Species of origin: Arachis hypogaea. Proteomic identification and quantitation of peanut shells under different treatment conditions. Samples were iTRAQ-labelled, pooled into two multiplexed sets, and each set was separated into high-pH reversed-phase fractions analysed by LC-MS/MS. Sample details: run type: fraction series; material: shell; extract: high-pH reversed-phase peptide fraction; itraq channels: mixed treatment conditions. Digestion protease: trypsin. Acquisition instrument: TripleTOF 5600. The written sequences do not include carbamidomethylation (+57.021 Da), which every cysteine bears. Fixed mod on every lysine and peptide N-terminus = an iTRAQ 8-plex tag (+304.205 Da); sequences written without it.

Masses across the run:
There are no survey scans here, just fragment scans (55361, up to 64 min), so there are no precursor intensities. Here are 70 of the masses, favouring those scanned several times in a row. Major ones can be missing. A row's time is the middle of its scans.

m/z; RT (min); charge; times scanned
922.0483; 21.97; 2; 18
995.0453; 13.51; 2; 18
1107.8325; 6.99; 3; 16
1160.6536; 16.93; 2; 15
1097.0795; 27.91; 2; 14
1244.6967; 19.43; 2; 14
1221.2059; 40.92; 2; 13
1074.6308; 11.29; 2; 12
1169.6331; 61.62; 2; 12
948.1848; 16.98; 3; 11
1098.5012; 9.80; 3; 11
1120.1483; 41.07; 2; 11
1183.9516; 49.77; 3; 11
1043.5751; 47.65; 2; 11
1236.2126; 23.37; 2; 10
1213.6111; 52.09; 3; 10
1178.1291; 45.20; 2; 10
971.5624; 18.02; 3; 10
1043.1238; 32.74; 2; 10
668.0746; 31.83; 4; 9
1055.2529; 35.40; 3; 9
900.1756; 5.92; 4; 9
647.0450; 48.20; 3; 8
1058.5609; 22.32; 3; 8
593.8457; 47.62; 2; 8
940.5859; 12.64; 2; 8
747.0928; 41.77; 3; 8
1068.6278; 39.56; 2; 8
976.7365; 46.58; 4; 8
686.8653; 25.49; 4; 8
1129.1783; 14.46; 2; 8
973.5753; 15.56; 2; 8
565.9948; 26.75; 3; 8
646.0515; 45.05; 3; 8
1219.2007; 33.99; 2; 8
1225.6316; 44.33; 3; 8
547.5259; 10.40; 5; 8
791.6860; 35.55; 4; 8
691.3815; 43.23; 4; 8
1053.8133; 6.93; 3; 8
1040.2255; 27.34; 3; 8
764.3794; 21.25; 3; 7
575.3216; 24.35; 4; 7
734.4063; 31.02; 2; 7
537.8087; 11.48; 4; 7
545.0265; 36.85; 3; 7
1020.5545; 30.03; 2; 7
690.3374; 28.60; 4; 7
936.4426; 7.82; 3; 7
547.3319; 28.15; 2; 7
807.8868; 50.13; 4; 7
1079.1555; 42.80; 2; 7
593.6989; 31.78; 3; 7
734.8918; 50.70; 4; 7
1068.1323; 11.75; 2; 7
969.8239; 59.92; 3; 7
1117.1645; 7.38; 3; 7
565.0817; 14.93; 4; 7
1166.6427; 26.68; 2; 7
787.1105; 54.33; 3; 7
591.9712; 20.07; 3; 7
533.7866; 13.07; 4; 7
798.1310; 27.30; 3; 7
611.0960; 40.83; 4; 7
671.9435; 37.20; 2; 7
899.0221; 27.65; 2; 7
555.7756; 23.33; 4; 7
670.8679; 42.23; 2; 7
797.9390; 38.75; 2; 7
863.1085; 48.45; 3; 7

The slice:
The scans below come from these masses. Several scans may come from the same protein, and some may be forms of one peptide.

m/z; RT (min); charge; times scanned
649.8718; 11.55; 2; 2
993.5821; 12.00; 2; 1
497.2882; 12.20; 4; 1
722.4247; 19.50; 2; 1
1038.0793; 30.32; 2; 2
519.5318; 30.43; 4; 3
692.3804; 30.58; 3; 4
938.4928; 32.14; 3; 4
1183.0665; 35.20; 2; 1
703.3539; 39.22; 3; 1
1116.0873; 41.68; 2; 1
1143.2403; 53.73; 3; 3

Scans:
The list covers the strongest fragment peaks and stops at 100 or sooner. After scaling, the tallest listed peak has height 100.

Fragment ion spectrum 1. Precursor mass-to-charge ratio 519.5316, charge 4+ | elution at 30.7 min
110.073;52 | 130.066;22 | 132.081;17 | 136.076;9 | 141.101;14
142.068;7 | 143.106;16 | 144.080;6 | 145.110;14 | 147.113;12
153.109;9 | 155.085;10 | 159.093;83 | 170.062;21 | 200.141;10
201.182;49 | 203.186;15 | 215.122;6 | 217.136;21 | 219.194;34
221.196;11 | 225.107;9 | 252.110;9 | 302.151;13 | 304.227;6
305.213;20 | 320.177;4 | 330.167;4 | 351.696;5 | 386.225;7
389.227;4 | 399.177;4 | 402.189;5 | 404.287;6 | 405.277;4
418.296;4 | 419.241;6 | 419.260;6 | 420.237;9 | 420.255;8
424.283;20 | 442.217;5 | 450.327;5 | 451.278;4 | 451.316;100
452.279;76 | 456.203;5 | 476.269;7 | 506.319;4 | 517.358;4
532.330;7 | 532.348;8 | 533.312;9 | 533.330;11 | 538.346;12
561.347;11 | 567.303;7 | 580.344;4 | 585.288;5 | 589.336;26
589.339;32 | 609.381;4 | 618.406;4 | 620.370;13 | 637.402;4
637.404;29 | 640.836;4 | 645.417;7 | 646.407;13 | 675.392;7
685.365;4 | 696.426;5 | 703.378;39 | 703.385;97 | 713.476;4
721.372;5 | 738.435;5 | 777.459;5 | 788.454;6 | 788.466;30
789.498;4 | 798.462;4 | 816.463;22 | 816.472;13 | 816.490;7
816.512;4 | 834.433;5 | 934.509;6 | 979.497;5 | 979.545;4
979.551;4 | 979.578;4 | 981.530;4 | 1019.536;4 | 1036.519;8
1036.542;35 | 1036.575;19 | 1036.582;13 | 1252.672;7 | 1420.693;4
Peptide call: FHNIYGPFGTWK
Confidence: 0.99
From: NAD-dependent epimerase/dehydratase domain-containing protein (Ahy_A06g027525, A0A445CNY6)
Annotation: {"451.316": "y1", "637.402": "y2", "738.435": "y3", "452.279": "b1", "589.339": "b2", "703.385": "b3", "816.463": "b4", "1036.542": "b6", "567.303": "b7(2+)", "640.836": "b8(2+)", "620.370": "y2-NH3", "777.459": "y4-H2O", "389.227": "y4-H2O(2+)", "685.365": "b3-H2O", "798.462": "b4-H2O", "1019.536": "b6-NH3", "424.283": "a1", "561.347": "a2", "675.392": "a3", "788.466": "a4", "252.110": "HN internal", "110.073": "immonium H", "136.076": "immonium Y", "159.093": "immonium W", "305.213": "cleaved tag"}

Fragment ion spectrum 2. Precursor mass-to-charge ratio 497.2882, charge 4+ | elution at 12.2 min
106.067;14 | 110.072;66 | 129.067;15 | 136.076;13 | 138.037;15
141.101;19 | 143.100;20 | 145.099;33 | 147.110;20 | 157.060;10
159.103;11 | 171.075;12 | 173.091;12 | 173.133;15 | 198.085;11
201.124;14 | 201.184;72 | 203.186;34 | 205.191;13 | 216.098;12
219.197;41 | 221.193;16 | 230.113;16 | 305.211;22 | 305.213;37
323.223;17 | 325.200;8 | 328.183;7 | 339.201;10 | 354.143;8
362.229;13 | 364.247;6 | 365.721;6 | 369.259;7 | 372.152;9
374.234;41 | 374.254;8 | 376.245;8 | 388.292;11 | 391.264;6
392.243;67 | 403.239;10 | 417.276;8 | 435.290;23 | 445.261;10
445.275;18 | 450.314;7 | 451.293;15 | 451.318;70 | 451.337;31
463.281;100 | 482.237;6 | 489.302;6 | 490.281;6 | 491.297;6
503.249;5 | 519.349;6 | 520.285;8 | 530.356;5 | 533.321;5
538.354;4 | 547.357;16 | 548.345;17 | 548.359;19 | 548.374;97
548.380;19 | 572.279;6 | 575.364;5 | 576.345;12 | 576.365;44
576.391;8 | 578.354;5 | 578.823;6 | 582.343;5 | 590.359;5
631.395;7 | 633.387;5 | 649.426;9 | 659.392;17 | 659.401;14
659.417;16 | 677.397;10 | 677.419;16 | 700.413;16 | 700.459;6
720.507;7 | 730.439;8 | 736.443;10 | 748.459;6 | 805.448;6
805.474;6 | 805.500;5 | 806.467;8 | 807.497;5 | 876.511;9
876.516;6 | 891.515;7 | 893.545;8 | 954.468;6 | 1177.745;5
Peptide call: SAITAGASSSLSTPK
Confidence: 0.99
From: RRM domain-containing protein (Ahy_A05g024753, A0A445D6I7)
Annotation: {"451.318": "y1", "548.374": "y2", "649.426": "y3", "736.443": "y4", "392.243": "b1", "463.281": "b2", "576.365": "b3", "677.419": "b4", "748.459": "b5", "805.474": "b6", "876.511": "b7", "582.343": "y9-H2O(2+)", "445.275": "b2-H2O", "659.401": "b4-H2O", "730.439": "b5-H2O", "364.247": "a1", "435.290": "a2", "216.098": "GAS internal", "230.113": "TAG internal", "305.213": "cleaved tag"}

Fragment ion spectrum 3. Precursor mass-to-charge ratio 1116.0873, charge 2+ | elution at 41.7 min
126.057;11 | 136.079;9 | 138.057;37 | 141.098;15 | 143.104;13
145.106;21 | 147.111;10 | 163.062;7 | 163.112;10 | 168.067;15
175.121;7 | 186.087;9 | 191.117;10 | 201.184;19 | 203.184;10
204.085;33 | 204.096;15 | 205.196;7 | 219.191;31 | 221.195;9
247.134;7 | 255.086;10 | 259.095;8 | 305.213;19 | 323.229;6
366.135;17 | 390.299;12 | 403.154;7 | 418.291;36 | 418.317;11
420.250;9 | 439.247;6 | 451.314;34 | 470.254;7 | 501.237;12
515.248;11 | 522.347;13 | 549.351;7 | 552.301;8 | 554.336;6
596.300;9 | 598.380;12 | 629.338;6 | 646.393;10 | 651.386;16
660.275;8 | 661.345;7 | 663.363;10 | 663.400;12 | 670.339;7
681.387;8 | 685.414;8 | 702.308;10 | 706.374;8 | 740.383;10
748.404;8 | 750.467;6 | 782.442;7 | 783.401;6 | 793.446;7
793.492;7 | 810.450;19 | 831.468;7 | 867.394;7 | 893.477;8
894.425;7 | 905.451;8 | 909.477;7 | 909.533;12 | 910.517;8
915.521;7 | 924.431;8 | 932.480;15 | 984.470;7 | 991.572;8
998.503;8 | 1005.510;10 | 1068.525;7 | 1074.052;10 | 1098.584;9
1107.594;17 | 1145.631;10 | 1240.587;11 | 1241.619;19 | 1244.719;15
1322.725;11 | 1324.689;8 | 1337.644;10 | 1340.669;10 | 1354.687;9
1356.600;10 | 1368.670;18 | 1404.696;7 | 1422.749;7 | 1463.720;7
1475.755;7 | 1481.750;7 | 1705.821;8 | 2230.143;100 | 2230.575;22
Peptide call: IMNFVSEDQLVEAK
Confidence: 0.99
From: FAM192A/Fyv6 N-terminal domain-containing protein (Ahy_B06g080585, A0A444YIJ3)
Annotation: {"451.314": "y1", "522.347": "y2", "651.386": "y3", "750.467": "y4", "1322.725": "y9", "418.291": "b1", "663.363": "b3", "810.450": "b4", "909.533": "b5", "1240.587": "b8", "1368.670": "b9", "1481.750": "b10", "1463.720": "b10-H2O", "390.299": "a1", "1340.669": "a9", "1107.594": "p-NH3(2+)", "305.213": "cleaved tag"}

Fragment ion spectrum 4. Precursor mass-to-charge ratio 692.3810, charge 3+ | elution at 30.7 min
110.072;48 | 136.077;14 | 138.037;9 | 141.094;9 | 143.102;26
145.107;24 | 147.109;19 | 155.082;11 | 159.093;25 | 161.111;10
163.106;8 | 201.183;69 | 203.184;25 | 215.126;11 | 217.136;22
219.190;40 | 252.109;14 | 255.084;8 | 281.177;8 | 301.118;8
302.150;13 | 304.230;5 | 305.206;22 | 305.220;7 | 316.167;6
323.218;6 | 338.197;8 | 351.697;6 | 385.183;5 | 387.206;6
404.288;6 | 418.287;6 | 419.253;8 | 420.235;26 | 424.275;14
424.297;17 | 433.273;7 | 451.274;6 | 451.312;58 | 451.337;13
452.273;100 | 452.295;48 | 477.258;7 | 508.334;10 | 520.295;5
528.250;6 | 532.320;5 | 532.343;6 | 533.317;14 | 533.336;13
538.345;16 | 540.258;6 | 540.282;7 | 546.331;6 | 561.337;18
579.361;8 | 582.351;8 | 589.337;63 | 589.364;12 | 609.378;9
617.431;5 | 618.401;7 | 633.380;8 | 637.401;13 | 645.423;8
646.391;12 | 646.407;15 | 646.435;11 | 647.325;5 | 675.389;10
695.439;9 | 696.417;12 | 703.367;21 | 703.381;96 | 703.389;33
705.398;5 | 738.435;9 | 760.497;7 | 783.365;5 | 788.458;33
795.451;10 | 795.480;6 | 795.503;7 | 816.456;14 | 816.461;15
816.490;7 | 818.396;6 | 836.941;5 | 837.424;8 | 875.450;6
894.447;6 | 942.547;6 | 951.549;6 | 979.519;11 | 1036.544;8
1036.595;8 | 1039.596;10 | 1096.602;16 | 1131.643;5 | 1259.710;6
Same neutral mass as scan 1, at another charge and at about the same time. Recurring here: that scan's b1, b2, b3, b4, b6, y1, y2 and y3.
Peptide call: FHNIYGPFGTWK
Confidence: 0.99
From: NAD-dependent epimerase/dehydratase domain-containing protein (Ahy_A06g027525, A0A445CNY6)
Annotation: {"451.312": "y1", "637.401": "y2", "738.435": "y3", "795.480": "y4", "942.547": "y5", "1039.596": "y6", "520.295": "y6(2+)", "1096.602": "y7", "452.273": "b1", "589.337": "b2", "703.381": "b3", "816.461": "b4", "979.519": "b5", "1036.544": "b6", "540.282": "y7-NH3(2+)", "424.275": "a1", "561.337": "a2", "675.389": "a3", "302.150": "GPF internal", "528.250": "HNIY internal", "110.072": "immonium H", "136.077": "immonium Y", "159.093": "immonium W"}

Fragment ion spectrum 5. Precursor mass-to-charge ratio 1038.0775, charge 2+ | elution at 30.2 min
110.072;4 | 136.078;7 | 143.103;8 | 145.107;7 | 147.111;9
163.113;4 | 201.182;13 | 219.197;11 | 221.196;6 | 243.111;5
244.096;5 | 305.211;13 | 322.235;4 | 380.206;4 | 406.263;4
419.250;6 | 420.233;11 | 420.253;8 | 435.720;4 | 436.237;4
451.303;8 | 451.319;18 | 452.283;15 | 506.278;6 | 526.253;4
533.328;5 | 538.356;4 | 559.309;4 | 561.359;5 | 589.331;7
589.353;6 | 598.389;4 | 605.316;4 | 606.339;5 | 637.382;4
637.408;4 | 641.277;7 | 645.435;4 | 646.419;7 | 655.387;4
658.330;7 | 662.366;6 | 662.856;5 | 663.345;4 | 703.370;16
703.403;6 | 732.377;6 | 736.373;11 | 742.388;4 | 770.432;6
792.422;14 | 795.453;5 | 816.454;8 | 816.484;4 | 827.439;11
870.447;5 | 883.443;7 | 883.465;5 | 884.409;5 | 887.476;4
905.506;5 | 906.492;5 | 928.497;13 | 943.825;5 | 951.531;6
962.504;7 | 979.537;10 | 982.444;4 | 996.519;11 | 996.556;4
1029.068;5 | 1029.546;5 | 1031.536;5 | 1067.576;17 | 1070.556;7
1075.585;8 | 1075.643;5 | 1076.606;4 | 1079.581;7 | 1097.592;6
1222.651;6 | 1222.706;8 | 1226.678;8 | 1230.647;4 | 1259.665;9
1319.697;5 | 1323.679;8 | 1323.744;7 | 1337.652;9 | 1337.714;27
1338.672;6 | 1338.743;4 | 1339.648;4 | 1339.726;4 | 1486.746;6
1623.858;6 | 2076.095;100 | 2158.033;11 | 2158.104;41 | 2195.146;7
Same neutral mass as scan 4, in a different charge state. The peaks in common include scan 4's b1, b2, b3, b4, b5, y1 and y2.
Peptide call: FHNIYGPFGTWK
Confidence: 0.99
From: NAD-dependent epimerase/dehydratase domain-containing protein (Ahy_A06g027525, A0A445CNY6)
Annotation: {"451.319": "y1", "637.408": "y2", "795.453": "y4", "1259.665": "y8", "1623.858": "y11", "452.283": "b1", "589.331": "b2", "703.370": "b3", "816.454": "b4", "979.537": "b5", "1337.714": "b9", "1079.581": "y7-NH3", "962.504": "b5-NH3", "1319.697": "b9-H2O", "951.531": "a5", "1029.068": "p-H2O(2+)", "1029.546": "p-NH3(2+)", "110.072": "immonium H", "136.078": "immonium Y", "305.211": "cleaved tag"}

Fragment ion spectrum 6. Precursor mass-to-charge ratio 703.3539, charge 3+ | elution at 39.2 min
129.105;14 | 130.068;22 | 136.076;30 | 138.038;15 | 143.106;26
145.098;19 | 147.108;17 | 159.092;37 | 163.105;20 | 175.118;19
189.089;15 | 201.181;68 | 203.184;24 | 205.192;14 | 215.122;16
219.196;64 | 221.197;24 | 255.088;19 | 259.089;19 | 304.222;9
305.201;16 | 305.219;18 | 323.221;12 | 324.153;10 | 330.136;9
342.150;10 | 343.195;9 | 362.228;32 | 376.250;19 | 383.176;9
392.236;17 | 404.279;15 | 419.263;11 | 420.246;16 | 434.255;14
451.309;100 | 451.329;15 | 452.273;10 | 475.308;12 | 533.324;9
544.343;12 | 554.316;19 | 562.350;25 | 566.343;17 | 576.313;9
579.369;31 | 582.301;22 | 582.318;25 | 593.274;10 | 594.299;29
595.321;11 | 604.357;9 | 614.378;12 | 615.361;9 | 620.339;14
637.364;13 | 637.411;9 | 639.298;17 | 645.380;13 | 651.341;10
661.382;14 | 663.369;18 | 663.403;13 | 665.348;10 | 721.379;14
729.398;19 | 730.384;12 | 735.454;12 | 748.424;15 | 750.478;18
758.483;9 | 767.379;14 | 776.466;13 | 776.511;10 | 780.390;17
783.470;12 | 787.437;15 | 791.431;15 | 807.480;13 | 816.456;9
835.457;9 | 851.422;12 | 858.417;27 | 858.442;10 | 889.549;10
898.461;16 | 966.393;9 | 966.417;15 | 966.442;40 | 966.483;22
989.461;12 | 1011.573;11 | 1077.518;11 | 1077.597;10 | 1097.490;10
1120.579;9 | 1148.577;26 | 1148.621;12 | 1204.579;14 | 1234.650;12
Peptide call: SSDWADMIDGFQK
Confidence: 0.90
From: a variant or close relative of Uncharacterized protein (Ahy_B01g051872, A0A445AN76)
Annotation: {"579.369": "y2", "783.470": "y4", "392.236": "y4(2+)", "1011.573": "y6", "594.299": "b3", "780.390": "b4", "851.422": "b5", "966.442": "b6", "1097.490": "b7", "562.350": "y2-NH3", "159.092": "immonium W"}

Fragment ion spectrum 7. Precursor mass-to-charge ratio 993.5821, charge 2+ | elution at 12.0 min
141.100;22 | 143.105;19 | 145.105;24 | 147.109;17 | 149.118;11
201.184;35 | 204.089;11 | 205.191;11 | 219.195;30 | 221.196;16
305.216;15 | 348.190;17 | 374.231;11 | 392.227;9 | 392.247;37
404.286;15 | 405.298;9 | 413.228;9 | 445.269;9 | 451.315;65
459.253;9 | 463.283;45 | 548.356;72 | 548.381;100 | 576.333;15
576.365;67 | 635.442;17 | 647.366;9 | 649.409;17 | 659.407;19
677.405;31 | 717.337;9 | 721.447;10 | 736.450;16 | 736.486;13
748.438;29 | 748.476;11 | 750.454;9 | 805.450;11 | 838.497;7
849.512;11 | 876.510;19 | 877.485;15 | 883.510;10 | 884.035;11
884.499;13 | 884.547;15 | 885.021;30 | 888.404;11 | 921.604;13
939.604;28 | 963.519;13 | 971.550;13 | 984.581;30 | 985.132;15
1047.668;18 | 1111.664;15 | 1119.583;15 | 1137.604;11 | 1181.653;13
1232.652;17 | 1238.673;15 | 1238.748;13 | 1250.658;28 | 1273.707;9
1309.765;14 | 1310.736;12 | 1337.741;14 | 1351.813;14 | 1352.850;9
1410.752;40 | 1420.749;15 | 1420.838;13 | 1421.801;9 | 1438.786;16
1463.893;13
The same neutral mass as scan 2, in a different charge state and at about the same time. Shared peaks include scan 2's b1, b2, b3, b4, b7, y1, y2 and y4.
Peptide call: SAITAGASSSLSTPK
Confidence: 0.99
From: RRM domain-containing protein (Ahy_A05g024753, A0A445D6I7)
Annotation: {"451.315": "y1", "548.381": "y2", "649.409": "y3", "736.450": "y4", "1181.653": "y9", "1238.673": "y10", "1410.752": "y12", "392.247": "b1", "463.283": "b2", "576.365": "b3", "677.405": "b4", "748.438": "b5", "876.510": "b7", "1137.604": "b10", "1337.741": "b12", "1438.786": "b13", "445.269": "b2-H2O", "659.407": "b4-H2O", "1119.583": "b10-H2O", "1420.749": "b13-H2O", "984.581": "p-H2O(2+)"}

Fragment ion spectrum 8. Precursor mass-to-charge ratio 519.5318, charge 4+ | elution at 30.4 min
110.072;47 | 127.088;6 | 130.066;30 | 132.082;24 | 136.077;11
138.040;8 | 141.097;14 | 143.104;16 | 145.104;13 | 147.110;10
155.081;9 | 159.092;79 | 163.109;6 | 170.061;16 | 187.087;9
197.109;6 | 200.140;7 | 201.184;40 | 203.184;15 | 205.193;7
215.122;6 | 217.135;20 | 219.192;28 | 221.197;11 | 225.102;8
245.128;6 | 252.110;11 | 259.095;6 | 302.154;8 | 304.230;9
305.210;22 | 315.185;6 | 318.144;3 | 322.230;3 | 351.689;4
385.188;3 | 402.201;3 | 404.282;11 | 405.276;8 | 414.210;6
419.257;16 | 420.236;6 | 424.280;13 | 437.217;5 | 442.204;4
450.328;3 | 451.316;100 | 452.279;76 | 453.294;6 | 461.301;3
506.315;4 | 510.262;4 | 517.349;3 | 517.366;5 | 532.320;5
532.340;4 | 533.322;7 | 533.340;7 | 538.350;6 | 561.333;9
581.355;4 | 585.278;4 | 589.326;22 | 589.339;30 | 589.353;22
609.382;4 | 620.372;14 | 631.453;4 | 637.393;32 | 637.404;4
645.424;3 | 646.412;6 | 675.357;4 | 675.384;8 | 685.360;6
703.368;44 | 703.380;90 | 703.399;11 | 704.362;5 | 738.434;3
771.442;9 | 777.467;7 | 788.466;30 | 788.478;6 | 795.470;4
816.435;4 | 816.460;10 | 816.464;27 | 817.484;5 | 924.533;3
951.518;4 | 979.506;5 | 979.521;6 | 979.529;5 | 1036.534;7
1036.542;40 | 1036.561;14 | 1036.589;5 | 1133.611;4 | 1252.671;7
Same precursor as scan 1 and at about the same time. Shared peaks include that scan's b1, b2, b3, b4, b6, y1, y2 and y3.
Peptide call: FHNIYGPFGTWK
Confidence: 0.99
From: NAD-dependent epimerase/dehydratase domain-containing protein (Ahy_A06g027525, A0A445CNY6)
Annotation: {"451.316": "y1", "637.393": "y2", "738.434": "y3", "795.470": "y4", "452.279": "b1", "589.339": "b2", "703.380": "b3", "816.464": "b4", "979.529": "b5", "1036.561": "b6", "1133.611": "b7", "620.372": "y2-NH3", "924.533": "y5-H2O", "685.360": "b3-H2O", "510.262": "b6-NH3(2+)", "424.280": "a1", "675.384": "a3", "788.466": "a4", "127.088": "GP-CO internal", "155.081": "GP internal", "217.135": "PF-CO internal", "245.128": "PF internal", "252.110": "HN internal", "318.144": "YGP internal", "110.072": "immonium H", "136.077": "immonium Y", "159.092": "immonium W", "305.210": "cleaved tag"}

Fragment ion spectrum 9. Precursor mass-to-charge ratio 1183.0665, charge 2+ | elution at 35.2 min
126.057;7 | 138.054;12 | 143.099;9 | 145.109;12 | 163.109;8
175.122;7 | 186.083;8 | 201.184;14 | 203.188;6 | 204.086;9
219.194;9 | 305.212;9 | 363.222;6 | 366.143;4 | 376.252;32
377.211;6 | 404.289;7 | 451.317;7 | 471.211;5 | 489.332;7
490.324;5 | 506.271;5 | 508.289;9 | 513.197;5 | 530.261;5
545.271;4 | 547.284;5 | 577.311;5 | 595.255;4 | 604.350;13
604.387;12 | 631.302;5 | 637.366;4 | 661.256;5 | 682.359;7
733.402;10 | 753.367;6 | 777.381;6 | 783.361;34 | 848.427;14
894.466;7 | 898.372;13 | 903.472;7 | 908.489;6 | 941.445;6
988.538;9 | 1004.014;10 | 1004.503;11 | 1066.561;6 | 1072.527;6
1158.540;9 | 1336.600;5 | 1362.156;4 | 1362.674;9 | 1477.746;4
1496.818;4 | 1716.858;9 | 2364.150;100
Peptide call: ALDEDETEFLDNYETTR
Confidence: 0.99
From: FAM192A/Fyv6 N-terminal domain-containing protein (Ahy_B06g080585, A0A444YIJ3)
Annotation: {"175.122": "y1", "377.211": "y3", "783.361": "y6", "898.372": "y7", "1158.540": "y9", "376.252": "b1", "489.332": "b2", "604.350": "b3", "733.402": "b4", "848.427": "b5", "1336.600": "b9-H2O", "305.212": "cleaved tag"}

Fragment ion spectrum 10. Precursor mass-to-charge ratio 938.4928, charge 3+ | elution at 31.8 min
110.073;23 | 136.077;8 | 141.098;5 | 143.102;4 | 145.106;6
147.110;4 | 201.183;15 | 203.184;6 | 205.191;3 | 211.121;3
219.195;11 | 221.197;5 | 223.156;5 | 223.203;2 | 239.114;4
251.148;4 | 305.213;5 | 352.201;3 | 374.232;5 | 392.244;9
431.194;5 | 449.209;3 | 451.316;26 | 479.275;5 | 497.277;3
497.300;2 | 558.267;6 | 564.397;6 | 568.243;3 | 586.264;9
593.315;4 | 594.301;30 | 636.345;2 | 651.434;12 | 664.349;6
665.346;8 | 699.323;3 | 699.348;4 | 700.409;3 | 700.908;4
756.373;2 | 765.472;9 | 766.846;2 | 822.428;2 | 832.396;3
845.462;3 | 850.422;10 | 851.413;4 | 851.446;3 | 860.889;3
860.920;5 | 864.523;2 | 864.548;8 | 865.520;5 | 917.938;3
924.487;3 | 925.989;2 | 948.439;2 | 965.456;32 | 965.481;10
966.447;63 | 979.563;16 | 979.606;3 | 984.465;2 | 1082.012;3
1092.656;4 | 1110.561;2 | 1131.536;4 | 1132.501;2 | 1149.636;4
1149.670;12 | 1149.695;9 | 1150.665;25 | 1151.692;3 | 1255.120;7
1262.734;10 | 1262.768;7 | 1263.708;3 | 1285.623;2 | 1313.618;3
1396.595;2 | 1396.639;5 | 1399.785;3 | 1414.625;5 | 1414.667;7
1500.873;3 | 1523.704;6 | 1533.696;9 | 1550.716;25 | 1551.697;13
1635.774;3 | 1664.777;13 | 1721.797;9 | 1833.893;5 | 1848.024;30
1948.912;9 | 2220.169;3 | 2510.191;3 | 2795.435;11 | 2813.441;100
Peptide call: SSNAWDPSYTHIGIDVNSIK at M+1
Confidence: 0.90
From: Lectin (Ahy_B09g098987, A0A444XSL0)
Annotation: {"451.316": "y1", "564.397": "y2", "651.434": "y3", "765.472": "y4", "864.548": "y5", "979.563": "y6", "1092.656": "y7", "1149.670": "y8", "1262.768": "y9", "700.409": "y10(2+)", "1500.873": "y11", "1848.024": "y14", "2220.169": "y17", "1110.561": "y17(2+)", "392.244": "b1", "479.275": "b2", "593.315": "b3", "664.349": "b4", "850.422": "b5", "965.456": "b6", "1550.716": "b11", "832.396": "b12(2+)", "860.920": "b13(2+)", "1833.893": "b14", "1948.912": "b15", "374.232": "y4-H2O(2+)", "948.439": "b6-NH3", "1131.536": "b8-H2O", "1132.501": "b8-NH3", "1396.639": "b10-NH3", "1533.696": "b11-NH3", "766.846": "b11-H2O(2+)", "966.447": "b15-NH3(2+)", "223.156": "HI-CO internal", "239.114": "TH internal", "251.148": "HI internal", "110.073": "immonium H", "136.077": "immonium Y", "305.213": "cleaved tag", "700.908": "y10(2+) isotope", "1150.665": "y8 isotope"}

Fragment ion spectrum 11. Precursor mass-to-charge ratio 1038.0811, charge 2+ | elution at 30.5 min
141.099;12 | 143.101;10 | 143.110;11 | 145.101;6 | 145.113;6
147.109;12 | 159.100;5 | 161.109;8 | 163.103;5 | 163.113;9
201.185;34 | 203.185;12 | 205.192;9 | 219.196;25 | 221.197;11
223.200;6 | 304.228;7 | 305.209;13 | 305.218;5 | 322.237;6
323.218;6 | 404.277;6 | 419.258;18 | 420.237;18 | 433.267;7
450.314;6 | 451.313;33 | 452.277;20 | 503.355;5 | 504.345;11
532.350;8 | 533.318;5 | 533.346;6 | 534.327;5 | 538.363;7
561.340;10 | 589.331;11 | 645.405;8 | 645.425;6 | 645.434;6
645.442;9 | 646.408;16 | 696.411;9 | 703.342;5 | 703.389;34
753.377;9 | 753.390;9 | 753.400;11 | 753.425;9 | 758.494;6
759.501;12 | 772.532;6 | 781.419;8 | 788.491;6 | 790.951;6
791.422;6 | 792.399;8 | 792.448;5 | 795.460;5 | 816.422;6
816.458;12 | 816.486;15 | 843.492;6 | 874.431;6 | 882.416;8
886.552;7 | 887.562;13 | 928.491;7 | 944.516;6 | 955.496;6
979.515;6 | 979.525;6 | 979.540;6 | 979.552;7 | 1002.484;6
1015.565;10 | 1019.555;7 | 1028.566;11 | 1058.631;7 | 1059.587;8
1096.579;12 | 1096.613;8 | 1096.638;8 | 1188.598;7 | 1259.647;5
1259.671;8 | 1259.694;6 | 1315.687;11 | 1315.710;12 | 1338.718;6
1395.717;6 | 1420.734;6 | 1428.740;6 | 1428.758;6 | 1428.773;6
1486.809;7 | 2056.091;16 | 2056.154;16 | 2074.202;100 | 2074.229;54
Same precursor as scan 5 and at about the same time. Shared peaks include that scan's b1, b2, b4, b5, y1, y4 and y8.
Peptide call: FHNIYGPFGTWK
Confidence: 0.90
From: NAD-dependent epimerase/dehydratase domain-containing protein (Ahy_A06g027525, A0A445CNY6)
Annotation: {"451.313": "y1", "795.460": "y4", "1096.613": "y7", "1259.671": "y8", "1486.809": "y10", "452.277": "b1", "589.331": "b2", "703.389": "b3", "816.458": "b4", "979.525": "b5", "1420.734": "b10-H2O", "561.340": "a2", "305.209": "cleaved tag"}

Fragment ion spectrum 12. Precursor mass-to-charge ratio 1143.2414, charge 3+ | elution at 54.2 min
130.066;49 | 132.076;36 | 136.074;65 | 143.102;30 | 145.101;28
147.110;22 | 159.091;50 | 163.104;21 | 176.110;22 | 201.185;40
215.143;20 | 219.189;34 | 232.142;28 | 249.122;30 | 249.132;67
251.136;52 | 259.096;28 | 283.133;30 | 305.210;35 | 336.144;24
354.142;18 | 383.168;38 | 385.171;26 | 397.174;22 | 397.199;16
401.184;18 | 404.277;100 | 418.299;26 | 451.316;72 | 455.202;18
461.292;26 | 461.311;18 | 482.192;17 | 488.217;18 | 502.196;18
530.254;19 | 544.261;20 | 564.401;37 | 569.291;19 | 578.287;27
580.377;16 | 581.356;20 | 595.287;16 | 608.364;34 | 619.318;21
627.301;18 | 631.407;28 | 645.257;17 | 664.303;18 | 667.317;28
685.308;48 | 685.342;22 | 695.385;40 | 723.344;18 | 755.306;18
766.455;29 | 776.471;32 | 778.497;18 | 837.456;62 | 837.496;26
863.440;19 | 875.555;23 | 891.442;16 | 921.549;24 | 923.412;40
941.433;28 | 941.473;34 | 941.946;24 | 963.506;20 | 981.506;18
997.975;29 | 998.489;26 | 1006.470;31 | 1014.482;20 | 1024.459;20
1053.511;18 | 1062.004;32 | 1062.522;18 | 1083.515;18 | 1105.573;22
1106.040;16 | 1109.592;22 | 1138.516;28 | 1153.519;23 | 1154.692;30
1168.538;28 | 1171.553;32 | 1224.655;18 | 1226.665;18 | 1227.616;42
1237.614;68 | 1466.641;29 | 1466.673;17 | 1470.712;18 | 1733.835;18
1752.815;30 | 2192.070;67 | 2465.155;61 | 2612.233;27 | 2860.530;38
Peptide call: unknown

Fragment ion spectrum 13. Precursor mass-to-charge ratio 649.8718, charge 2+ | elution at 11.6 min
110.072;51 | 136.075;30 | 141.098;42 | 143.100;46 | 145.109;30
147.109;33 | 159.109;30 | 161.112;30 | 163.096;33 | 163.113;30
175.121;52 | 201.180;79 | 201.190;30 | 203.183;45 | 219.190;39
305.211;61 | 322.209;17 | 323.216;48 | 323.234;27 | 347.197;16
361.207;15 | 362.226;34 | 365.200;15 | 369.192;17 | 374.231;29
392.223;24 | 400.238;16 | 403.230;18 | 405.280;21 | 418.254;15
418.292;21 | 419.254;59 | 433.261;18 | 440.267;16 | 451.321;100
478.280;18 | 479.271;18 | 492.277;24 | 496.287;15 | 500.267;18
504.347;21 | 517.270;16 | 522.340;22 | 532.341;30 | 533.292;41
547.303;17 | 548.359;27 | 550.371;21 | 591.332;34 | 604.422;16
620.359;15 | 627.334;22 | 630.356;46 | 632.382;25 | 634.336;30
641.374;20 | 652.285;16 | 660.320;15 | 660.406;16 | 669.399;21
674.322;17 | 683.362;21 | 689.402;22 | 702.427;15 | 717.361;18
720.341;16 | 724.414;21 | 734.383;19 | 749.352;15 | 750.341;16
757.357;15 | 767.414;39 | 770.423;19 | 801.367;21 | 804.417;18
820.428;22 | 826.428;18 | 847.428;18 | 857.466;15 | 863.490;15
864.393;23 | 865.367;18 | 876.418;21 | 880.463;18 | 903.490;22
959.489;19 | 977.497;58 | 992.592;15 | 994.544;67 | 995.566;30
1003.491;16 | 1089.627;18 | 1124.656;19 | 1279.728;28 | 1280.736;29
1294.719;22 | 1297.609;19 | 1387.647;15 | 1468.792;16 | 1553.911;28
Peptide call: NLHLNLDR
Confidence: 0.98
From: RRM domain-containing protein (Ahy_A05g024753, A0A445D6I7)
Annotation: {"175.121": "y1", "403.230": "y3", "517.270": "y4", "630.356": "y5", "767.414": "y6", "419.254": "b1", "532.341": "b2", "669.399": "b3", "1124.656": "b7", "863.490": "y7-NH3", "992.592": "b6-NH3", "504.347": "a2", "641.374": "p-NH3(2+)", "110.072": "immonium H", "305.211": "cleaved tag"}

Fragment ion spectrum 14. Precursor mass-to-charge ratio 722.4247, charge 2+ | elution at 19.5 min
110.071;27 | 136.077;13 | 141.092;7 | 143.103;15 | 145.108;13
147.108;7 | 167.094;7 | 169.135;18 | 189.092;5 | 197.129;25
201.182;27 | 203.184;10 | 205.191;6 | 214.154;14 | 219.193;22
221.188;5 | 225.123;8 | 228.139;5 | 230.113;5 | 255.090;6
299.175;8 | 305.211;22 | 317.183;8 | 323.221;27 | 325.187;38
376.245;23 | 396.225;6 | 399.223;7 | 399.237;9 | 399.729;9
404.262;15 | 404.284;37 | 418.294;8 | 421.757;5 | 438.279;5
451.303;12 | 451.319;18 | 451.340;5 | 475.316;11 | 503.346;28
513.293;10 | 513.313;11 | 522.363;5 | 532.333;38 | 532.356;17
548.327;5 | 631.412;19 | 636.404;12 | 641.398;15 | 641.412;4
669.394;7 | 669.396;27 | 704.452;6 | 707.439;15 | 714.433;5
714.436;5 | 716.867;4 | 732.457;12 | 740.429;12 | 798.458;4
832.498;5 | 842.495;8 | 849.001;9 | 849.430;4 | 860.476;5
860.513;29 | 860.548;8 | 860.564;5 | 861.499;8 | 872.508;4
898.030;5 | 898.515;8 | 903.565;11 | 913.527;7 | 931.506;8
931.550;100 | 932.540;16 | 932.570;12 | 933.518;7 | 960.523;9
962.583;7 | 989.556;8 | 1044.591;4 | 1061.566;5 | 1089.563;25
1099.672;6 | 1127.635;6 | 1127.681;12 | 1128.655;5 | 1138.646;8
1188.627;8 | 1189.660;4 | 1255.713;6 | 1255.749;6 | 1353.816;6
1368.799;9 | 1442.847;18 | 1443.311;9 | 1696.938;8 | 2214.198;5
Peptide call: VVQTQAPVQLG
Confidence: 0.99
From: NAD-dependent epimerase/dehydratase domain-containing protein (Ahy_A06g027525, A0A445CNY6)
Annotation: {"317.183": "y3", "513.313": "y5", "404.284": "b1", "503.346": "b2", "631.412": "b3", "732.457": "b4", "860.513": "b5", "931.550": "b6", "1127.681": "b8", "1255.749": "b9", "1368.799": "b10", "399.223": "y4-NH3", "714.436": "b4-H2O", "842.495": "b5-H2O", "913.527": "b6-H2O", "325.187": "PVQ internal", "396.225": "QAPV internal", "305.211": "cleaved tag"}

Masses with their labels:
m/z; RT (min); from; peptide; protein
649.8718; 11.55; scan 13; NLHLNLDR; RRM domain-containing protein (A0A445D6I7)
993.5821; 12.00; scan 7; SAITAGASSSLSTPK; RRM domain-containing protein (A0A445D6I7)
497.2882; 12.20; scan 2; SAITAGASSSLSTPK; RRM domain-containing protein (A0A445D6I7)
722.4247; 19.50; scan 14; VVQTQAPVQLG; NAD-dependent epimerase/dehydratase domain-containing protein (A0A445CNY6)
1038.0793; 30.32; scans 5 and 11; FHNIYGPFGTWK; NAD-dependent epimerase/dehydratase domain-containing protein (A0A445CNY6)
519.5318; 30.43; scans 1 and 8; FHNIYGPFGTWK; NAD-dependent epimerase/dehydratase domain-containing protein (A0A445CNY6)
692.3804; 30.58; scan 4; FHNIYGPFGTWK; NAD-dependent epimerase/dehydratase domain-containing protein (A0A445CNY6)
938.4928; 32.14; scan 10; SSNAWDPSYTHIGIDVNSIK at M+1; Lectin (A0A444XSL0)
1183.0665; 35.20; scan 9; ALDEDETEFLDNYETTR; FAM192A/Fyv6 N-terminal domain-containing protein (A0A444YIJ3)
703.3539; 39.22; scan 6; SSDWADMIDGFQK; a variant or close relative of Uncharacterized protein (A0A445AN76)
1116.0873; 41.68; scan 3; IMNFVSEDQLVEAK; FAM192A/Fyv6 N-terminal domain-containing protein (A0A444YIJ3)
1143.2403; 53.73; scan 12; unlabelled; -

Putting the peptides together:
- Scans 1, 4, 5, 8, 11 and 14: 2 peptides of NAD-dependent epimerase/dehydratase domain-containing protein (Ahy_A06g027525, A0A445CNY6). These scans cover residues 200-211 and 357-367 of its 376 residues.
- Scans 2, 7 and 13: 2 peptides of RRM domain-containing protein (Ahy_A05g024753, A0A445D6I7). These scans cover residues 42-56 and 126-133 of its 204 residues.
- Scans 3 and 9: 2 peptides of FAM192A/Fyv6 N-terminal domain-containing protein (Ahy_B06g080585, A0A444YIJ3). These scans cover residues 12-25 and 122-138 of its 282 residues.